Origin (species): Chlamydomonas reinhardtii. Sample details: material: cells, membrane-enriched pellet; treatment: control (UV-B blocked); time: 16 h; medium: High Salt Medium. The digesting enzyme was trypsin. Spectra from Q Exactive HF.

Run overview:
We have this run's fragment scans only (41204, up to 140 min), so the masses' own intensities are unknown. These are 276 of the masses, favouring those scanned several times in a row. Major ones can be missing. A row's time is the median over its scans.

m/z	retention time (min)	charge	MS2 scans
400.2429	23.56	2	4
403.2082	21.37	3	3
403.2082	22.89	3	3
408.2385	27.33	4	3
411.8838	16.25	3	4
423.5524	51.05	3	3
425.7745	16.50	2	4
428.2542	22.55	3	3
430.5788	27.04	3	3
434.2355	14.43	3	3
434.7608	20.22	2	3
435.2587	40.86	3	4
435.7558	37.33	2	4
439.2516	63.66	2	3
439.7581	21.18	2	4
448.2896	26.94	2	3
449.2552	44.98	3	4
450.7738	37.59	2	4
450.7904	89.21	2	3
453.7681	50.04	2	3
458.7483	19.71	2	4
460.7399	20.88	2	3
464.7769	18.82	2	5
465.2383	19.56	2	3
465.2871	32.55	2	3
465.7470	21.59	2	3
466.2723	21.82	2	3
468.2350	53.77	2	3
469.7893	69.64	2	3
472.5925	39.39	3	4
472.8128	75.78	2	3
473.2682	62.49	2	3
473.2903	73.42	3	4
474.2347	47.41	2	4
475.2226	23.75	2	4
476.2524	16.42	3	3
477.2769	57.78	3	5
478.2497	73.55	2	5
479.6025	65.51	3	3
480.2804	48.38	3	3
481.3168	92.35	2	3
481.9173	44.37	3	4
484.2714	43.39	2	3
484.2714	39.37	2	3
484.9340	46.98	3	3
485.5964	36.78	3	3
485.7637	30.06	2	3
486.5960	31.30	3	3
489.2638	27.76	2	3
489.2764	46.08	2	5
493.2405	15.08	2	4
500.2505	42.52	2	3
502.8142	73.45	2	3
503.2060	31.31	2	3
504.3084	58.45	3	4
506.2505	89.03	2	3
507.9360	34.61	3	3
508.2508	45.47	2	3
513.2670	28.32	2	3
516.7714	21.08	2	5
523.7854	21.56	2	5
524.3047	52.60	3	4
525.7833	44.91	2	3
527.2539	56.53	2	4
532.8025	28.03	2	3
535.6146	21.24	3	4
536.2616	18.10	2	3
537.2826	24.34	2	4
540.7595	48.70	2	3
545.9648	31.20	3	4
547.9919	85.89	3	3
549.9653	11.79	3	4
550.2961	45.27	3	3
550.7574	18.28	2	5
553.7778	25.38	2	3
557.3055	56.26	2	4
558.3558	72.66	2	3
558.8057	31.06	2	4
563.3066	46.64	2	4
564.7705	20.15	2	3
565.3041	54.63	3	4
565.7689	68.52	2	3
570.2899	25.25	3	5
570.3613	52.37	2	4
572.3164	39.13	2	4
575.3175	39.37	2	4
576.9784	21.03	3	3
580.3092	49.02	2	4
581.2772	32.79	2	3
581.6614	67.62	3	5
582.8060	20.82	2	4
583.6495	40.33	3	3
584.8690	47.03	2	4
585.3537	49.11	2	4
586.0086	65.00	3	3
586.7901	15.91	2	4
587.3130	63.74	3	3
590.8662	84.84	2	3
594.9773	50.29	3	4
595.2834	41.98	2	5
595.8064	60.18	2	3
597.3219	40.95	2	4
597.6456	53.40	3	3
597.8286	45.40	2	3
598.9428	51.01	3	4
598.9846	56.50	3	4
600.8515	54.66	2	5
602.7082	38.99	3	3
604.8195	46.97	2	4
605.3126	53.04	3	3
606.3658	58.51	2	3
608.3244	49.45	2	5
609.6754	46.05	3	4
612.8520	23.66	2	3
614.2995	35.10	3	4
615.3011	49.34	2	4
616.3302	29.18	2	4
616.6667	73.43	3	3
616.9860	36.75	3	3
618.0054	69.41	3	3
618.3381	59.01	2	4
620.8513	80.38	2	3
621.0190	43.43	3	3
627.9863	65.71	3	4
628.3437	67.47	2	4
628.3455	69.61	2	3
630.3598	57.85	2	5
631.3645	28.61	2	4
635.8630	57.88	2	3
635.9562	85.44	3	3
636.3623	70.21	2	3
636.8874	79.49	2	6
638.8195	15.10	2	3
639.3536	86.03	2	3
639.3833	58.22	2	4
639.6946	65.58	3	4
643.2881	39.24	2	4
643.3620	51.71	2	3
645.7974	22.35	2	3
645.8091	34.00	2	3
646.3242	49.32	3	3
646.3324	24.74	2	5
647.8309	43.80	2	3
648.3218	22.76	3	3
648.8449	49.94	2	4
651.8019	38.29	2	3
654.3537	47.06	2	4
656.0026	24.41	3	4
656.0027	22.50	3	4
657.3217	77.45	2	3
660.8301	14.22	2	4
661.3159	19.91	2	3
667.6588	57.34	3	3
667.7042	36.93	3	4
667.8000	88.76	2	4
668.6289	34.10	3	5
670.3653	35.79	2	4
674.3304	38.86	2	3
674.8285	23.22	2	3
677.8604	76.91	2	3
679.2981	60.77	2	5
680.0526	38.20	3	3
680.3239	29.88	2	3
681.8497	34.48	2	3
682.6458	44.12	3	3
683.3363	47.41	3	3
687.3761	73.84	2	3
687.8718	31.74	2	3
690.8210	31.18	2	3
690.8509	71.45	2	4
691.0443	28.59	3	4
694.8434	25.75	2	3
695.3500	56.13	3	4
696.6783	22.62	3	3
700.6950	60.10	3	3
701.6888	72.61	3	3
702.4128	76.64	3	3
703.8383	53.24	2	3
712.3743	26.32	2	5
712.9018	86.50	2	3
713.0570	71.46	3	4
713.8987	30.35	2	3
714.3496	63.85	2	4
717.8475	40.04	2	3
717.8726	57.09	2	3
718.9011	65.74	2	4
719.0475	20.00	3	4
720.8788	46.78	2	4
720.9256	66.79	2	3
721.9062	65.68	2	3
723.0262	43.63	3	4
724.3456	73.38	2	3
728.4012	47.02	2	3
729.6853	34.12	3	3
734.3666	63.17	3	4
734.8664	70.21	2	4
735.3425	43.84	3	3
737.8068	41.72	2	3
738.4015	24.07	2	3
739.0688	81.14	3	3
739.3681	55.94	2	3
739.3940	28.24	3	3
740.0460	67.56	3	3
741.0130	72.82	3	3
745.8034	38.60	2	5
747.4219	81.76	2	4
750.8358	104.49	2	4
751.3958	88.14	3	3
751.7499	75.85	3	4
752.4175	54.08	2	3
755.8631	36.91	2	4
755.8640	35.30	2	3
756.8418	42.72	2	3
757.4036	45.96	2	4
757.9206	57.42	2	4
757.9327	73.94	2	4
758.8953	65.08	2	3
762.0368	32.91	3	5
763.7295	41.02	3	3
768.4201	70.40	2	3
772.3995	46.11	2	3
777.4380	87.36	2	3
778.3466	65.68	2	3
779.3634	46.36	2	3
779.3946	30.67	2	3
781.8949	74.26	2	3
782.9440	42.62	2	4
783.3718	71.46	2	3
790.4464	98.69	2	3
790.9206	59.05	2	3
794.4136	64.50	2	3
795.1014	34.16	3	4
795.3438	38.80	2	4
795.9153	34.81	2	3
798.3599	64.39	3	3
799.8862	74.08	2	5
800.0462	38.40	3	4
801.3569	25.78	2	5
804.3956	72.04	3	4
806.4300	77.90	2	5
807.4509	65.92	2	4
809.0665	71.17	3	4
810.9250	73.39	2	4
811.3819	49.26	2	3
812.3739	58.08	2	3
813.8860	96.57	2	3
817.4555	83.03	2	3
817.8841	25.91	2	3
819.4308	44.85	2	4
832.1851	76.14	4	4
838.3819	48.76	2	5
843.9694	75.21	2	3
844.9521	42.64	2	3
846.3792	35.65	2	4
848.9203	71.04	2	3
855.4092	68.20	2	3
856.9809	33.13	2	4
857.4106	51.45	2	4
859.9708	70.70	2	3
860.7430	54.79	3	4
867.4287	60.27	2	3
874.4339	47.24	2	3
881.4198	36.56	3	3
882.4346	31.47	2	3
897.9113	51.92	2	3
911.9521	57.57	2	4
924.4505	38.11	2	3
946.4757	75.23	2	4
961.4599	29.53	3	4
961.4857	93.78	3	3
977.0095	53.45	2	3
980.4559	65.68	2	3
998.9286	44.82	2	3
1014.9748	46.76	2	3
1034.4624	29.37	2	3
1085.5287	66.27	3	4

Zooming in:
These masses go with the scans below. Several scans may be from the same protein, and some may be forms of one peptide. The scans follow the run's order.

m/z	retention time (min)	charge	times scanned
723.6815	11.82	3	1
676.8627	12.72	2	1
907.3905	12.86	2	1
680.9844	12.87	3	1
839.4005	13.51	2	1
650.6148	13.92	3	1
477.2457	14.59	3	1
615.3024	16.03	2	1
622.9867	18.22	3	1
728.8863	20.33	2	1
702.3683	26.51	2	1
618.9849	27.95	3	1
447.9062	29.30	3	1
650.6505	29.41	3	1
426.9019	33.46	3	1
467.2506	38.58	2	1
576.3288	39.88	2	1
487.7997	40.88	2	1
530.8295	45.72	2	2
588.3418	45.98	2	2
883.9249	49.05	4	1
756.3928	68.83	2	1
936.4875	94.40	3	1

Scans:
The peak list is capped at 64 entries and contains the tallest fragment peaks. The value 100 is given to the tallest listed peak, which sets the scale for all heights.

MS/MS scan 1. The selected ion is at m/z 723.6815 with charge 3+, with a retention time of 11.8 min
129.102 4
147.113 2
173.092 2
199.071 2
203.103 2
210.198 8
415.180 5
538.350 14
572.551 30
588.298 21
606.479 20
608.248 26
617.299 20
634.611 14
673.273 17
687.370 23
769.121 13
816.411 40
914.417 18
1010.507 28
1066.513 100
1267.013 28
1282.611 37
Ranking: {"KSEATAVEASEGGDNYDAKVK": "90%"}
Peak identities: y1-H2O = 129.102, y1 = 147.113, b3(2+) = 173.092, b6 = 588.298, b7 = 687.370, b8 = 816.411, y10 = 1066.513, y12 = 1282.611

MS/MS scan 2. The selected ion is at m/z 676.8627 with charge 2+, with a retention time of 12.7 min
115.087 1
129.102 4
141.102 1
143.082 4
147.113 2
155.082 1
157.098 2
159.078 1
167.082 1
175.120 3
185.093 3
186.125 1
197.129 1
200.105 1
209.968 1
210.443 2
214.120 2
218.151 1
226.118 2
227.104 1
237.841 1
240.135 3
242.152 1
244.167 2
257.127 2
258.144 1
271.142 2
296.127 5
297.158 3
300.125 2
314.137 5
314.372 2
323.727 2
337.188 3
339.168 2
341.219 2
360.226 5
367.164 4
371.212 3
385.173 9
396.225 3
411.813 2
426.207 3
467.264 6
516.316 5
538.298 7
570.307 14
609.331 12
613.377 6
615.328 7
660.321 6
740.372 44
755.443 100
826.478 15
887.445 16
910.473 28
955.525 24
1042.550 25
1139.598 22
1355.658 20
Ranking: {"AAAPSEAPAAGVAAAK": "99%"}
Peak identities: a2 = 115.087, y1-H2O = 129.102, b2 = 143.082, y1 = 147.113, int(GV) = 157.098, int(PS-H2O) = 167.082, int(PS) = 185.093, a3 = 186.125, int(AAG) = 200.105, b3 = 214.120, y2 = 218.151, int(AAP) = 240.135, int(VAA) = 242.152, int(PSE-H2O) = 296.127, int(PAAG) = 297.158, int(PSE) = 314.137, y4 = 360.226, int(APSE) = 385.173, int(PAAGV) = 396.225, int(PAAGVA) = 467.264, y6 = 516.316, y13(2+) = 570.307, y9 = 755.443, y10 = 826.478, y11 = 955.525, y12 = 1042.550, y13 = 1139.598

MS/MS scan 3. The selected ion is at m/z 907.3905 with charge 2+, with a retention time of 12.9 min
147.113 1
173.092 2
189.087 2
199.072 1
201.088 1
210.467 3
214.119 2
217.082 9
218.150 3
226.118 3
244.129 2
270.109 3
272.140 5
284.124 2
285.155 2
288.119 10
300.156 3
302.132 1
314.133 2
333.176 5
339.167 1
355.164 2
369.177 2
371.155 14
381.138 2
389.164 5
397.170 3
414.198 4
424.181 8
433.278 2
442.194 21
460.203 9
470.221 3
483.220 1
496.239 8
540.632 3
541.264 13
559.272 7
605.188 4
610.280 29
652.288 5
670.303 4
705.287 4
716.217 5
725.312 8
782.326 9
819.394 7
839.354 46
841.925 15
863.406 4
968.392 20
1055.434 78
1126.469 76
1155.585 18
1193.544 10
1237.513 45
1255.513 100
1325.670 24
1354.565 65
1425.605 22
Ranking: {"SEATAVEASEGGDNYDAK": "99%"}
Peak identities: y1 = 147.113, int(AT) = 173.092, a2 = 189.087, b2-H2O = 199.072, int(EA) = 201.088, b2 = 217.082, y2 = 218.150, int(ATA-H2O) = 226.118, int(ATA) = 244.129, b3-H2O = 270.109, int(EAT-H2O) = 284.124, b3 = 288.119, int(AVE) = 300.156, int(EAT) = 302.132, y3 = 333.176, b4-H2O = 371.155, b4 = 389.164, b5-H2O = 442.194, b5 = 460.203, y4 = 496.239, b6-H2O = 541.264, b6 = 559.272, y5 = 610.280, b7-H2O = 670.303, y6 = 725.312, y7 = 782.326, y8 = 839.354, y9 = 968.392, y10 = 1055.434, y11 = 1126.469, y12-H2O = 1237.513, y12 = 1255.513, y13 = 1354.565, y14 = 1425.605

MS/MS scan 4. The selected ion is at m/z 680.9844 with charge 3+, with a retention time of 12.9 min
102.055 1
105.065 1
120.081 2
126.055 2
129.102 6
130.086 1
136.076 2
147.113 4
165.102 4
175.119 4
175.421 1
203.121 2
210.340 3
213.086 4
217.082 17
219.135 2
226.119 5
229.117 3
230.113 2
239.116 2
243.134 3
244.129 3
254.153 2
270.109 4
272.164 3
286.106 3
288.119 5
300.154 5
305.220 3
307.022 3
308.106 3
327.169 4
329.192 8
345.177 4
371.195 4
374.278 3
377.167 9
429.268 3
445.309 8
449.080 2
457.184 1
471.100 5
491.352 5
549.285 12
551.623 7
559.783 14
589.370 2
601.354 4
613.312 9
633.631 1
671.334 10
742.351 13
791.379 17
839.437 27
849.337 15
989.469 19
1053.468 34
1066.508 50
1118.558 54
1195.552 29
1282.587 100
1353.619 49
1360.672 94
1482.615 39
Relative to scan 1, the neutral mass is about 128.09 Da lighter. Recurring here: that scan's y1, y10 and y12.
Ranking: {"SEATAVEASEGGDNYDAKVK": "99%"}
Peak identities: immonium E = 102.055, y1-H2O = 129.102, y1-NH3 = 130.086, immonium Y = 136.076, y1 = 147.113, b2 = 217.082, int(ATA-H2O) = 226.119, int(ATA) = 244.129, b3-H2O = 270.109, y5-NH3(2+) = 272.164, b3 = 288.119, int(AVE) = 300.154, int(AVEA) = 371.195, y3 = 374.278, y4 = 445.309, y15(2+) = 791.379, y10 = 1066.508, y11 = 1195.552, y12 = 1282.587, y13 = 1353.619

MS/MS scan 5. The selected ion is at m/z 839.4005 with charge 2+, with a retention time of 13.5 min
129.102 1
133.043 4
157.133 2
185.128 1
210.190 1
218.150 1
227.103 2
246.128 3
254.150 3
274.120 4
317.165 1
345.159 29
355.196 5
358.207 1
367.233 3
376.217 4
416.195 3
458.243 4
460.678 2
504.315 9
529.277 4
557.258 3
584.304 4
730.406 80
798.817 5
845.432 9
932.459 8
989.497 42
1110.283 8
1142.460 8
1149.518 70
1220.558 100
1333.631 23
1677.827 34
Ranking: {"ALC[+57.0215]LAC[+57.0215]GSDPEKGTAK": "99%"}
Peak identities: y1-H2O = 129.102, immonium C(cam) = 133.043, a2 = 157.133, b2 = 185.128, y2 = 218.150, int(PE) = 227.103, int(LC[+57.0215]-CO) = 246.128, int(LC[+57.0215]) = 274.120, a3 = 317.165, b3 = 345.159, int(PEK) = 355.196, y4-H2O = 358.207, y4 = 376.217, b4 = 458.243, y5 = 504.315, b5 = 529.277, int(PEKGTA) = 584.304, y7 = 730.406, y8 = 845.432, y9 = 932.459, y10 = 989.497, y11 = 1149.518, y12 = 1220.558, y13 = 1333.631

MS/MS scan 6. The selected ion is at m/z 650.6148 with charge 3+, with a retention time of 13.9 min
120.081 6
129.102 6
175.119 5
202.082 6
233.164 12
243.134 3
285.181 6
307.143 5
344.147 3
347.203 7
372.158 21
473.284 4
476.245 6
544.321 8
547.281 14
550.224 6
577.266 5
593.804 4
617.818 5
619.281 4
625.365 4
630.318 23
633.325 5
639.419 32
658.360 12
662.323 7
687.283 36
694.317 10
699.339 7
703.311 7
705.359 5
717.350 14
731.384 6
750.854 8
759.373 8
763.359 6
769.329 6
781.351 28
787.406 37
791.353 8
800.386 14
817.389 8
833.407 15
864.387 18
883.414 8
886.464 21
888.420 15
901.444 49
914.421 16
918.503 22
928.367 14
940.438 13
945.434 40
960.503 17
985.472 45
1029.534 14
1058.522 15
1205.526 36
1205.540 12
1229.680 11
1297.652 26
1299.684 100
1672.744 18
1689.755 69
Ranking: {"NSDLDAEGYAQVHNEC[+57.0215]K": "90%"}
Peak identities: y1-H2O = 129.102, b2 = 202.082, y2 = 307.143, y5(2+) = 344.147, y4 = 550.224, y5 = 687.283, y12-H2O(2+) = 694.317, y12(2+) = 703.311, y6-NH3 = 769.329, y7 = 914.421, y10 = 1205.540

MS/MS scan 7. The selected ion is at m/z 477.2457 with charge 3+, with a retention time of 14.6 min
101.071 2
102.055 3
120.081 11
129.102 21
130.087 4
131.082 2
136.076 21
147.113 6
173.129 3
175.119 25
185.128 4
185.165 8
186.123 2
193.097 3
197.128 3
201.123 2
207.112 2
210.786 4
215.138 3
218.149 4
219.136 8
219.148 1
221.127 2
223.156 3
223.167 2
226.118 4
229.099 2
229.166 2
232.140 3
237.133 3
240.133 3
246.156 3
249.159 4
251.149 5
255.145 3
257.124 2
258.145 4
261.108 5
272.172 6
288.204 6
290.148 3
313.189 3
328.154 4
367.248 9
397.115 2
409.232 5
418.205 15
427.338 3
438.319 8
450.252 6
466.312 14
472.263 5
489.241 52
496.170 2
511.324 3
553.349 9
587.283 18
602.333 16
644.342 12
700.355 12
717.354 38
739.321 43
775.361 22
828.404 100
Ranking: {"RPLVSC[+57.0215]DLAQDR": "99%"}
Peak identities: immonium Q = 101.071, y1 = 175.119, int(LA) = 185.128, b2-NH3 = 237.133, y2 = 290.148, int(LAQ) = 313.189, b3 = 367.248, y3 = 418.205, a4 = 438.319, b4 = 466.312, y4 = 489.241, b5 = 553.349, y5 = 602.333, y6 = 717.354, b7 = 828.404

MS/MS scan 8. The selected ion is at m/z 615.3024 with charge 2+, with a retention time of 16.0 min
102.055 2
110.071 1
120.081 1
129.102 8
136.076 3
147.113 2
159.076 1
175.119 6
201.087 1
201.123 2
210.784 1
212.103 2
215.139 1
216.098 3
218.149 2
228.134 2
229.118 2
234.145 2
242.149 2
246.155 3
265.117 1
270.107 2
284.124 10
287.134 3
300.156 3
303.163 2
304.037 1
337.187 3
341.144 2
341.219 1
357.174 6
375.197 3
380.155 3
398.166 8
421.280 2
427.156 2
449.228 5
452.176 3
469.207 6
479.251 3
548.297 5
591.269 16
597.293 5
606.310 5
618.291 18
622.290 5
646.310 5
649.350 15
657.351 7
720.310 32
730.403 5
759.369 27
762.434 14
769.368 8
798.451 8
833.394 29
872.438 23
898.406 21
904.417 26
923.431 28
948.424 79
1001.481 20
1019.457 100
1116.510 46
Ranking: {"LPADLESEEAR": "99%"}
Peak identities: immonium E = 102.055, y1 = 175.119, int(EA) = 201.087, int(DL-CO) = 201.123, int(DL) = 229.118, y2 = 246.155, int(PAD) = 284.124, y5-H2O(2+) = 287.134, int(ADL) = 300.156, y3 = 375.197, y5 = 591.269, y6 = 720.310, y7 = 833.394, y8 = 948.424, y9 = 1019.457, y10 = 1116.510

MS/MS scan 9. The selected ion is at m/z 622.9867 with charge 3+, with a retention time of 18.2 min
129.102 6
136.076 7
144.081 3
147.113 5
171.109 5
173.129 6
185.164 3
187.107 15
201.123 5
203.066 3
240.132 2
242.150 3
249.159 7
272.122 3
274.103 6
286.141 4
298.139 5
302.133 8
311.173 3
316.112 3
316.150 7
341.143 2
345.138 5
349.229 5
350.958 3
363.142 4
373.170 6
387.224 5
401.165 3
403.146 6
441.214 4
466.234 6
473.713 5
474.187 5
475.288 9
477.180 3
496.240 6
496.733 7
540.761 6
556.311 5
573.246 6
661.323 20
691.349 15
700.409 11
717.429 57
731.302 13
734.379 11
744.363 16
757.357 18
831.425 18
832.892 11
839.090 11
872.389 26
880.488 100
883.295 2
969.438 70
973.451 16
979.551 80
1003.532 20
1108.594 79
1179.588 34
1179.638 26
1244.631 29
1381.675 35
Ranking: {"ISDVASDAEVYGGKNTIK": "99%"}
Peak identities: y1-H2O = 129.102, immonium Y = 136.076, y1 = 147.113, a2 = 173.129, b2 = 201.123, int(SD) = 203.066, int(ASD) = 274.103, int(DVA) = 286.141, b3-H2O = 298.139, int(SDV) = 302.133, int(DAE) = 316.112, b3 = 316.150, int(ASDA) = 345.138, int(SDVA) = 373.170, int(SDAE) = 403.146, y4 = 475.288, y13(2+) = 691.349, y7-NH3 = 700.409, y7 = 717.429, y8 = 880.488, b10-H2O = 969.438, y9 = 979.551, y10 = 1108.594, y11 = 1179.638, y13 = 1381.675

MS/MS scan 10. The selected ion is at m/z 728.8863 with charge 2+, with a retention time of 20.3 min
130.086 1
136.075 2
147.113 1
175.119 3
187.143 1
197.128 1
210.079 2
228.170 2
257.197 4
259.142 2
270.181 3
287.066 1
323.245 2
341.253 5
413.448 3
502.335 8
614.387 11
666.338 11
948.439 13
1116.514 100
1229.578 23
Ranking: {"VKLPADLESEEAR": "90%"}
Peak identities: y1 = 175.119, b2 = 228.170, b3-H2O = 323.245, b3 = 341.253, y10 = 1116.514

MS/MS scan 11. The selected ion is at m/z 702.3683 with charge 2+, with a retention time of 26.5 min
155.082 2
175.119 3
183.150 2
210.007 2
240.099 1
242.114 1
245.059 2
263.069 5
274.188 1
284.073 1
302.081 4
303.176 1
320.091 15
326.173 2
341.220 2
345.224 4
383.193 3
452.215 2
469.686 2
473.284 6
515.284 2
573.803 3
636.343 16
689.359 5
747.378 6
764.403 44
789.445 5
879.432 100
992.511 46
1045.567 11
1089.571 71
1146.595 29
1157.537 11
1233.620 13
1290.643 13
Ranking: {"LGSGPLDQYQAVR": "99%"}
Peak identities: int(GP) = 155.082, y1 = 175.119, int(SGP) = 242.114, y2 = 274.188, int(PLD) = 326.173, y3 = 345.224, int(GPLD) = 383.193, y4 = 473.284, y10(2+) = 573.803, y5 = 636.343, y6-NH3 = 747.378, y6 = 764.403, y7 = 879.432, y8 = 992.511, y9 = 1089.571, y10 = 1146.595, y11 = 1233.620, y12 = 1290.643

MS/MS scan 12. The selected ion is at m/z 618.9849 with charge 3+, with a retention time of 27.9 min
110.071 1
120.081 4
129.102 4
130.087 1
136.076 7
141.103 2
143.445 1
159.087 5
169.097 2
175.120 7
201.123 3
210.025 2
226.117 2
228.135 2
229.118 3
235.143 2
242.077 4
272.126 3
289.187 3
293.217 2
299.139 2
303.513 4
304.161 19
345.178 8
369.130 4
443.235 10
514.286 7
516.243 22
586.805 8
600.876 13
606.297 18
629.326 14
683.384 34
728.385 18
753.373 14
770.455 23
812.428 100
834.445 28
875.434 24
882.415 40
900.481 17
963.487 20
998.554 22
Ranking: {"RQILGDEPAM[+15.9949]VLPDER": "99%"}
Peak identities: int(PA-CO) = 141.103, int(PA) = 169.097, y1 = 175.120, y2 = 304.161, y4 = 516.243, y5 = 629.326, b6 = 683.384, b7 = 812.428, y7 = 875.434, b9-NH3 = 963.487

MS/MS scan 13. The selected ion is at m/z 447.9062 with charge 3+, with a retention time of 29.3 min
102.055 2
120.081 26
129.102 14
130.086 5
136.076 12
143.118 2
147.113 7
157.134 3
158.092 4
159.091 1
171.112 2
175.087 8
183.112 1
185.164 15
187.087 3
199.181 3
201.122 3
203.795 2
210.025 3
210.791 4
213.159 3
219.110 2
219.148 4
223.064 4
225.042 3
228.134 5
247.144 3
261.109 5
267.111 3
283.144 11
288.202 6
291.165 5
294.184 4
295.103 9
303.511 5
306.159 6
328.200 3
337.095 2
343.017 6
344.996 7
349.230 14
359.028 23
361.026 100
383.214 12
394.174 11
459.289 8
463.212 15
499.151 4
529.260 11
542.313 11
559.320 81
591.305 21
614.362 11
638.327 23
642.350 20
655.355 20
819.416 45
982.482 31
Ranking: {"LVFYDLKGDGSK": "99%"}
Peak identities: immonium F = 120.081, y1-H2O = 129.102, y1-NH3 = 130.086, immonium Y = 136.076, y1 = 147.113, a2 = 185.164, b2 = 213.159, y3 = 291.165, y5 = 463.212, y6 = 591.305, b5 = 638.327, y8 = 819.416, y9 = 982.482

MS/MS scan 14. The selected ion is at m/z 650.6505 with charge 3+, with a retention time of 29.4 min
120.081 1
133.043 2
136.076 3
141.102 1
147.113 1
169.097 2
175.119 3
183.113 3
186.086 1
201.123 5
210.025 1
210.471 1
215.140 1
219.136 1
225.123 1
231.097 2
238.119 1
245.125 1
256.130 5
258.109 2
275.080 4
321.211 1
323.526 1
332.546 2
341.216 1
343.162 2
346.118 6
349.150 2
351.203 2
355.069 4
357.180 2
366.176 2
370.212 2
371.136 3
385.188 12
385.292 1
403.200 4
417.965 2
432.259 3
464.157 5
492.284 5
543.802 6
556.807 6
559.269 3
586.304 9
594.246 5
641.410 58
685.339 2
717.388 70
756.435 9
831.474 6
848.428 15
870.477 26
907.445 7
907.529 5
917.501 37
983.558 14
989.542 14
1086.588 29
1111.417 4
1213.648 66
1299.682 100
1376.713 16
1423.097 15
Ranking: {"EVC[+57.0215]NAYTELNDPLKQR": "99%"}
Peak identities: immonium C(cam) = 133.043, immonium Y = 136.076, y1 = 175.119, a2 = 201.123, y5(2+) = 321.211, int(LND) = 343.162, int(C[+57.0215]NA) = 346.118, int(NAY) = 349.150, y6-NH3(2+) = 370.212, b3-H2O = 371.136, y8(2+) = 492.284, y9(2+) = 556.807, y5 = 641.410, y6 = 756.435, y7 = 870.477, y8 = 983.558, y10 = 1213.648, y11 = 1376.713

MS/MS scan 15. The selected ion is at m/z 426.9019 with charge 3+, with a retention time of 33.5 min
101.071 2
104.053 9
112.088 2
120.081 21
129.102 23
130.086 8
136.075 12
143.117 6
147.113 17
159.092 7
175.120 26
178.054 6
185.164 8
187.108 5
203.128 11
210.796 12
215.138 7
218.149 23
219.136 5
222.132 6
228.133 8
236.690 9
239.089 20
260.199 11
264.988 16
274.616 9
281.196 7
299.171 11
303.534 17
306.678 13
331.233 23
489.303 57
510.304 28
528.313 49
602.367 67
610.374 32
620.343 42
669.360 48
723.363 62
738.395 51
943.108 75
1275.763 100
Ranking: {"KGVAATMMSALAK": "99%"}
Peak identities: immonium M = 104.053, y1-H2O = 129.102, y1-NH3 = 130.086, y1 = 147.113, y2 = 218.149, int(GVA) = 228.133, int(GVAA) = 299.171, y3 = 331.233, y5 = 489.303, b6-H2O = 510.304, b6 = 528.313, y6 = 620.343

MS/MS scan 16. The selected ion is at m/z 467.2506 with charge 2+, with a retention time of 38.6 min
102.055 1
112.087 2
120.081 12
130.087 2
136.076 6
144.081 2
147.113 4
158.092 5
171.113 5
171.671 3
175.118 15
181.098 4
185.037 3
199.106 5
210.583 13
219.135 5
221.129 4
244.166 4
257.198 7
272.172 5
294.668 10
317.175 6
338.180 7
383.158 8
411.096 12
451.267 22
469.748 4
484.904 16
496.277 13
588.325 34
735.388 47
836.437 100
Ranking: {"PTFHLYR": "99%"}
Peak identities: immonium R-NH3 = 112.087, immonium F = 120.081, immonium Y = 136.076, y1-NH3 = 158.092, a2 = 171.113, y1 = 175.118, b2-H2O = 181.098, b2 = 199.106, y4(2+) = 294.668, y2 = 338.180, y3 = 451.267, y4 = 588.325, y5 = 735.388, y6 = 836.437

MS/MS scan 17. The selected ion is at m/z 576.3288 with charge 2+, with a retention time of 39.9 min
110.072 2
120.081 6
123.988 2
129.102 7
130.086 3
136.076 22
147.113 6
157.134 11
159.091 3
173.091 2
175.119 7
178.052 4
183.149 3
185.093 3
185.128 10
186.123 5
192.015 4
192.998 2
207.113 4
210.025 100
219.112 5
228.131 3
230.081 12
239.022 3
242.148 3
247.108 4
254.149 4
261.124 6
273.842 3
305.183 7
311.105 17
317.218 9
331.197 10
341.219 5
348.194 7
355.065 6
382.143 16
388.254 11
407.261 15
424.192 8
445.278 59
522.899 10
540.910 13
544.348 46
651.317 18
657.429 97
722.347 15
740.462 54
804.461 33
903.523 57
Ranking: {"IAYM[+15.9949]IVGALGK": "99%"}
Peak identities: y1-H2O = 129.102, y1-NH3 = 130.086, immonium Y = 136.076, y1 = 147.113, a2 = 157.134, b2 = 185.128, y2-H2O = 186.123, int(GAL) = 242.148, int(YM[+15.9949]) = 311.105, y3 = 317.218, int(IVGA) = 341.219, b3 = 348.194, int(AYM[+15.9949]) = 382.143, y4 = 388.254, int(YM[+15.9949]I) = 424.192, y5 = 445.278, y6 = 544.348, y7 = 657.429, y8-CH4SO = 740.462, y8 = 804.461, y9-CH4SO = 903.523

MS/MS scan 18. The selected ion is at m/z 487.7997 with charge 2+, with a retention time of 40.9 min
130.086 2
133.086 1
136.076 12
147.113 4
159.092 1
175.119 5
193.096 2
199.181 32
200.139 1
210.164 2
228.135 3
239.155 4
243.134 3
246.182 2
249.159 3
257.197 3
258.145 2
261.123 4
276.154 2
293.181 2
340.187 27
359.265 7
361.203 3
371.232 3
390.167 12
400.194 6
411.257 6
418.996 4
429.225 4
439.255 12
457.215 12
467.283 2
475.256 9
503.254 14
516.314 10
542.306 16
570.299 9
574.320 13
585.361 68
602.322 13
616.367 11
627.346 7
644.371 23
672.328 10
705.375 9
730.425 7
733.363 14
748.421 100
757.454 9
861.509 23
Ranking: {"LIYPELVK": "99%"}
Peak identities: y1-NH3 = 130.086, immonium Y = 136.076, y1 = 147.113, a2 = 199.181, int(EL) = 243.134, y2 = 246.182, int(YP) = 261.123, y5(2+) = 293.181, int(PEL) = 340.187, y3 = 359.265, int(YPE) = 390.167, int(PELV) = 439.255, y5 = 585.361, y6 = 748.421, y7 = 861.509
Probable second peptide in the scan: RQDGIYIINLEK (3+, m/z 487.94): y2 = 276.154, b3 = 400.194, b4 = 457.215, b5 = 570.299, y5 = 616.367, b6 = 733.363

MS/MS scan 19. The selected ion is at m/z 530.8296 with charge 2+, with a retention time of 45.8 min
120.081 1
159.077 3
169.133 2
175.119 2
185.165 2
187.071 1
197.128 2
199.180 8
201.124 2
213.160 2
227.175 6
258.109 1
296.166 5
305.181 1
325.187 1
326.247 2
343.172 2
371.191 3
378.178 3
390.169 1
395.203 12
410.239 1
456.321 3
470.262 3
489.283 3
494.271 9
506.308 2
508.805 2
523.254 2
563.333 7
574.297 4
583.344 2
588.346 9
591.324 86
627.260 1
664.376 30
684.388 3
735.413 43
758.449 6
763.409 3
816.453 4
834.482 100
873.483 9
Ranking: {"LIVATGFIAR": "99%"}
Peak identities: immonium F = 120.081, int(TG) = 159.077, y1 = 175.119, int(IV-CO) = 185.165, a2 = 199.180, int(IV) = 213.160, b2 = 227.175, b3 = 326.247, y4-NH3 = 489.283, y4 = 506.308, y5 = 563.333, y6 = 664.376, y7 = 735.413, y8 = 834.482

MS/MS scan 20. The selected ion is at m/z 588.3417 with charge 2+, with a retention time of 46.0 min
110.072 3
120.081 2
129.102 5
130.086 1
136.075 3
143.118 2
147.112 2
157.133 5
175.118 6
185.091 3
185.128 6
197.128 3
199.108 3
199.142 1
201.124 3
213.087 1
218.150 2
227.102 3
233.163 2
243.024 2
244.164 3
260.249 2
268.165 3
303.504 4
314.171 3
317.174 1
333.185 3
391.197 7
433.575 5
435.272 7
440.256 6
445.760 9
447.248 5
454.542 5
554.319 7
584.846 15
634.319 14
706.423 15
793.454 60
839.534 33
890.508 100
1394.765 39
Ranking: {"LATPSGTIFLR": "99%"}
Peak identities: immonium F = 120.081, a2 = 157.133, y1 = 175.118, int(PS) = 185.091, b2 = 185.128, int(TP) = 199.108, b3-H2O = 268.165, y3 = 435.272, y8(2+) = 445.760, y6 = 706.423, y7 = 793.454, y8 = 890.508

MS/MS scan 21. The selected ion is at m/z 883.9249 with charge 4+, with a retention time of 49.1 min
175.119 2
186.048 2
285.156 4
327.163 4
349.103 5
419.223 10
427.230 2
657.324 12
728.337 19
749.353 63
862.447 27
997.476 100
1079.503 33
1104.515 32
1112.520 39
Ranking: {"AAAAPAKPAKEADGPALEDDSTEITDPTAYFENR": "60%"}
Peak identities: y1 = 175.119, b4 = 285.156, y5 = 728.337, y8 = 997.476

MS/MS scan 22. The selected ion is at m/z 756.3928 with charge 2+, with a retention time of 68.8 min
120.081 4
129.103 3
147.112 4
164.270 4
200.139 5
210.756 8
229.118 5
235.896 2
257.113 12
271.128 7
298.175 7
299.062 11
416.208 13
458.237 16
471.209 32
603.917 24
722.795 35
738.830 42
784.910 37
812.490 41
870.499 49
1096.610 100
Ranking: no peptide assigned

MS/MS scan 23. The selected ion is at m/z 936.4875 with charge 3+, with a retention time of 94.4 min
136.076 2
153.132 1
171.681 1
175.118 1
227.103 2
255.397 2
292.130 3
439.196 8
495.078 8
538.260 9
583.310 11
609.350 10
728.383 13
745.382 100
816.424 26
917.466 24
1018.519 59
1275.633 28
Ranking: {"GAYFVVLPEVTGVAESGLTTAPGSSIER": "90%"}
Peak identities: immonium Y = 136.076, y1 = 175.118, int(PE) = 227.103, b3 = 292.130, b4 = 439.196, b5 = 538.260, int(PEVTGV) = 583.310, y7 = 745.382, y8 = 816.424, y9 = 917.466, y10 = 1018.519, y13 = 1275.633

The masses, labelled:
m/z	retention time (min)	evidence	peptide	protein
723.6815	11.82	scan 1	KSEATAVEASEGGDNYDAKVK	H/ACA ribonucleoprotein complex subunit 2 (A8JB67)
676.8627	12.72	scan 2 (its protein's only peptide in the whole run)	AAAPSEAPAAGVAAAK	U1-type domain-containing protein (A0A2K3E139) (rests on one peptide)
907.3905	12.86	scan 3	SEATAVEASEGGDNYDAK	H/ACA ribonucleoprotein complex subunit 2 (A8JB67)
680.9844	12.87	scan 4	SEATAVEASEGGDNYDAKVK	H/ACA ribonucleoprotein complex subunit 2 (A8JB67)
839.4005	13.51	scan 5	ALC[+57.0215]LAC[+57.0215]GSDPEKGTAK	Uncharacterized protein (A8JDE3)
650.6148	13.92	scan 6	NSDLDAEGYAQVHNEC[+57.0215]K	Lysine--tRNA ligase (A8J7C8)
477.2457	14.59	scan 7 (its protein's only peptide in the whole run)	RPLVSC[+57.0215]DLAQDR	DOMON domain-containing protein (A0A2K3DZF2) (rests on one peptide)
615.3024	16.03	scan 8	LPADLESEEAR	Lysine--tRNA ligase (A8J7C8)
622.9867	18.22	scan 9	ISDVASDAEVYGGKNTIK	ACT domain-containing protein (A0A2K3CNJ5)
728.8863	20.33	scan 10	VKLPADLESEEAR	Lysine--tRNA ligase (A8J7C8)
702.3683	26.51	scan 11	LGSGPLDQYQAVR	ACT domain-containing protein (A0A2K3CNJ5)
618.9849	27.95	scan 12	RQILGDEPAM[+15.9949]VLPDER	Mitochondrial NADH:ubiquinone oxidoreductase 13 kDa subunit (Q6QIV9)
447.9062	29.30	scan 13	LVFYDLKGDGSK	Lysine--tRNA ligase (A8J7C8)
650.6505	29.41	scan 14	EVC[+57.0215]NAYTELNDPLKQR	Lysine--tRNA ligase (A8J7C8)
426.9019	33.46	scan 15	KGVAATMMSALAK	ACT domain-containing protein (A0A2K3CNJ5)
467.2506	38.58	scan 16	PTFHLYR	Thioredoxin domain-containing protein (A0A2K3DSC9)
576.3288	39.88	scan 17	IAYM[+15.9949]IVGALGK	Uncharacterized protein (A8JDE3)
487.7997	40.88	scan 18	LIYPELVK	Thioredoxin domain-containing protein (A0A2K3DSC9)
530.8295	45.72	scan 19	LIVATGFIAR	ACT domain-containing protein (A0A2K3CNJ5)
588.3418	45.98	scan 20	LATPSGTIFLR	PH domain-containing protein (A0A2K3CT15)
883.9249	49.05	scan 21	AAAAPAKPAKEADGPALEDDSTEITDPTAYFENR (uncertain)	Lysine--tRNA ligase (A8J7C8), if the peptide is right
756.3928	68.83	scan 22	unknown	-
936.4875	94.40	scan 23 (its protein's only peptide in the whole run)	GAYFVVLPEVTGVAESGLTTAPGSSIER	Pherophorin domain-containing protein (A0A2K3CXE4) (rests on one peptide)

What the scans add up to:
- Scans 1, 3 and 4: 3 peptides of H/ACA ribonucleoprotein complex subunit 2 (CHLRE_16g690500v5, A8JB67). These scans cover residues 6-26 of its 162 residues.
- Scans 5 and 17: 2 peptides of Uncharacterized protein (CHLRE_17g713350v5, A8JDE3). These scans cover residues 189-199 and 236-251 of its 553 residues.
- Scans 6, 8, 10, 13 and 14: 5 peptides of Lysine--tRNA ligase (CHLRE_03g160500v5, A8J7C8). These scans cover residues 149-160, 169-185, 414-426 and 500-515 of its 591 residues. Scan 21 may belong here too.
- Scans 9, 11, 15 and 19: 4 peptides of ACT domain-containing protein (CHLRE_18g749447v5, A0A2K3CNJ5). These scans cover residues 279-288, 390-407, 510-522 and 682-694 of its 923 residues.
- Scans 16 and 18: 2 peptides of Thioredoxin domain-containing protein (CHLRE_05g243050v5, A0A2K3DSC9). These scans cover residues 107-114 and 146-152 of its 180 residues.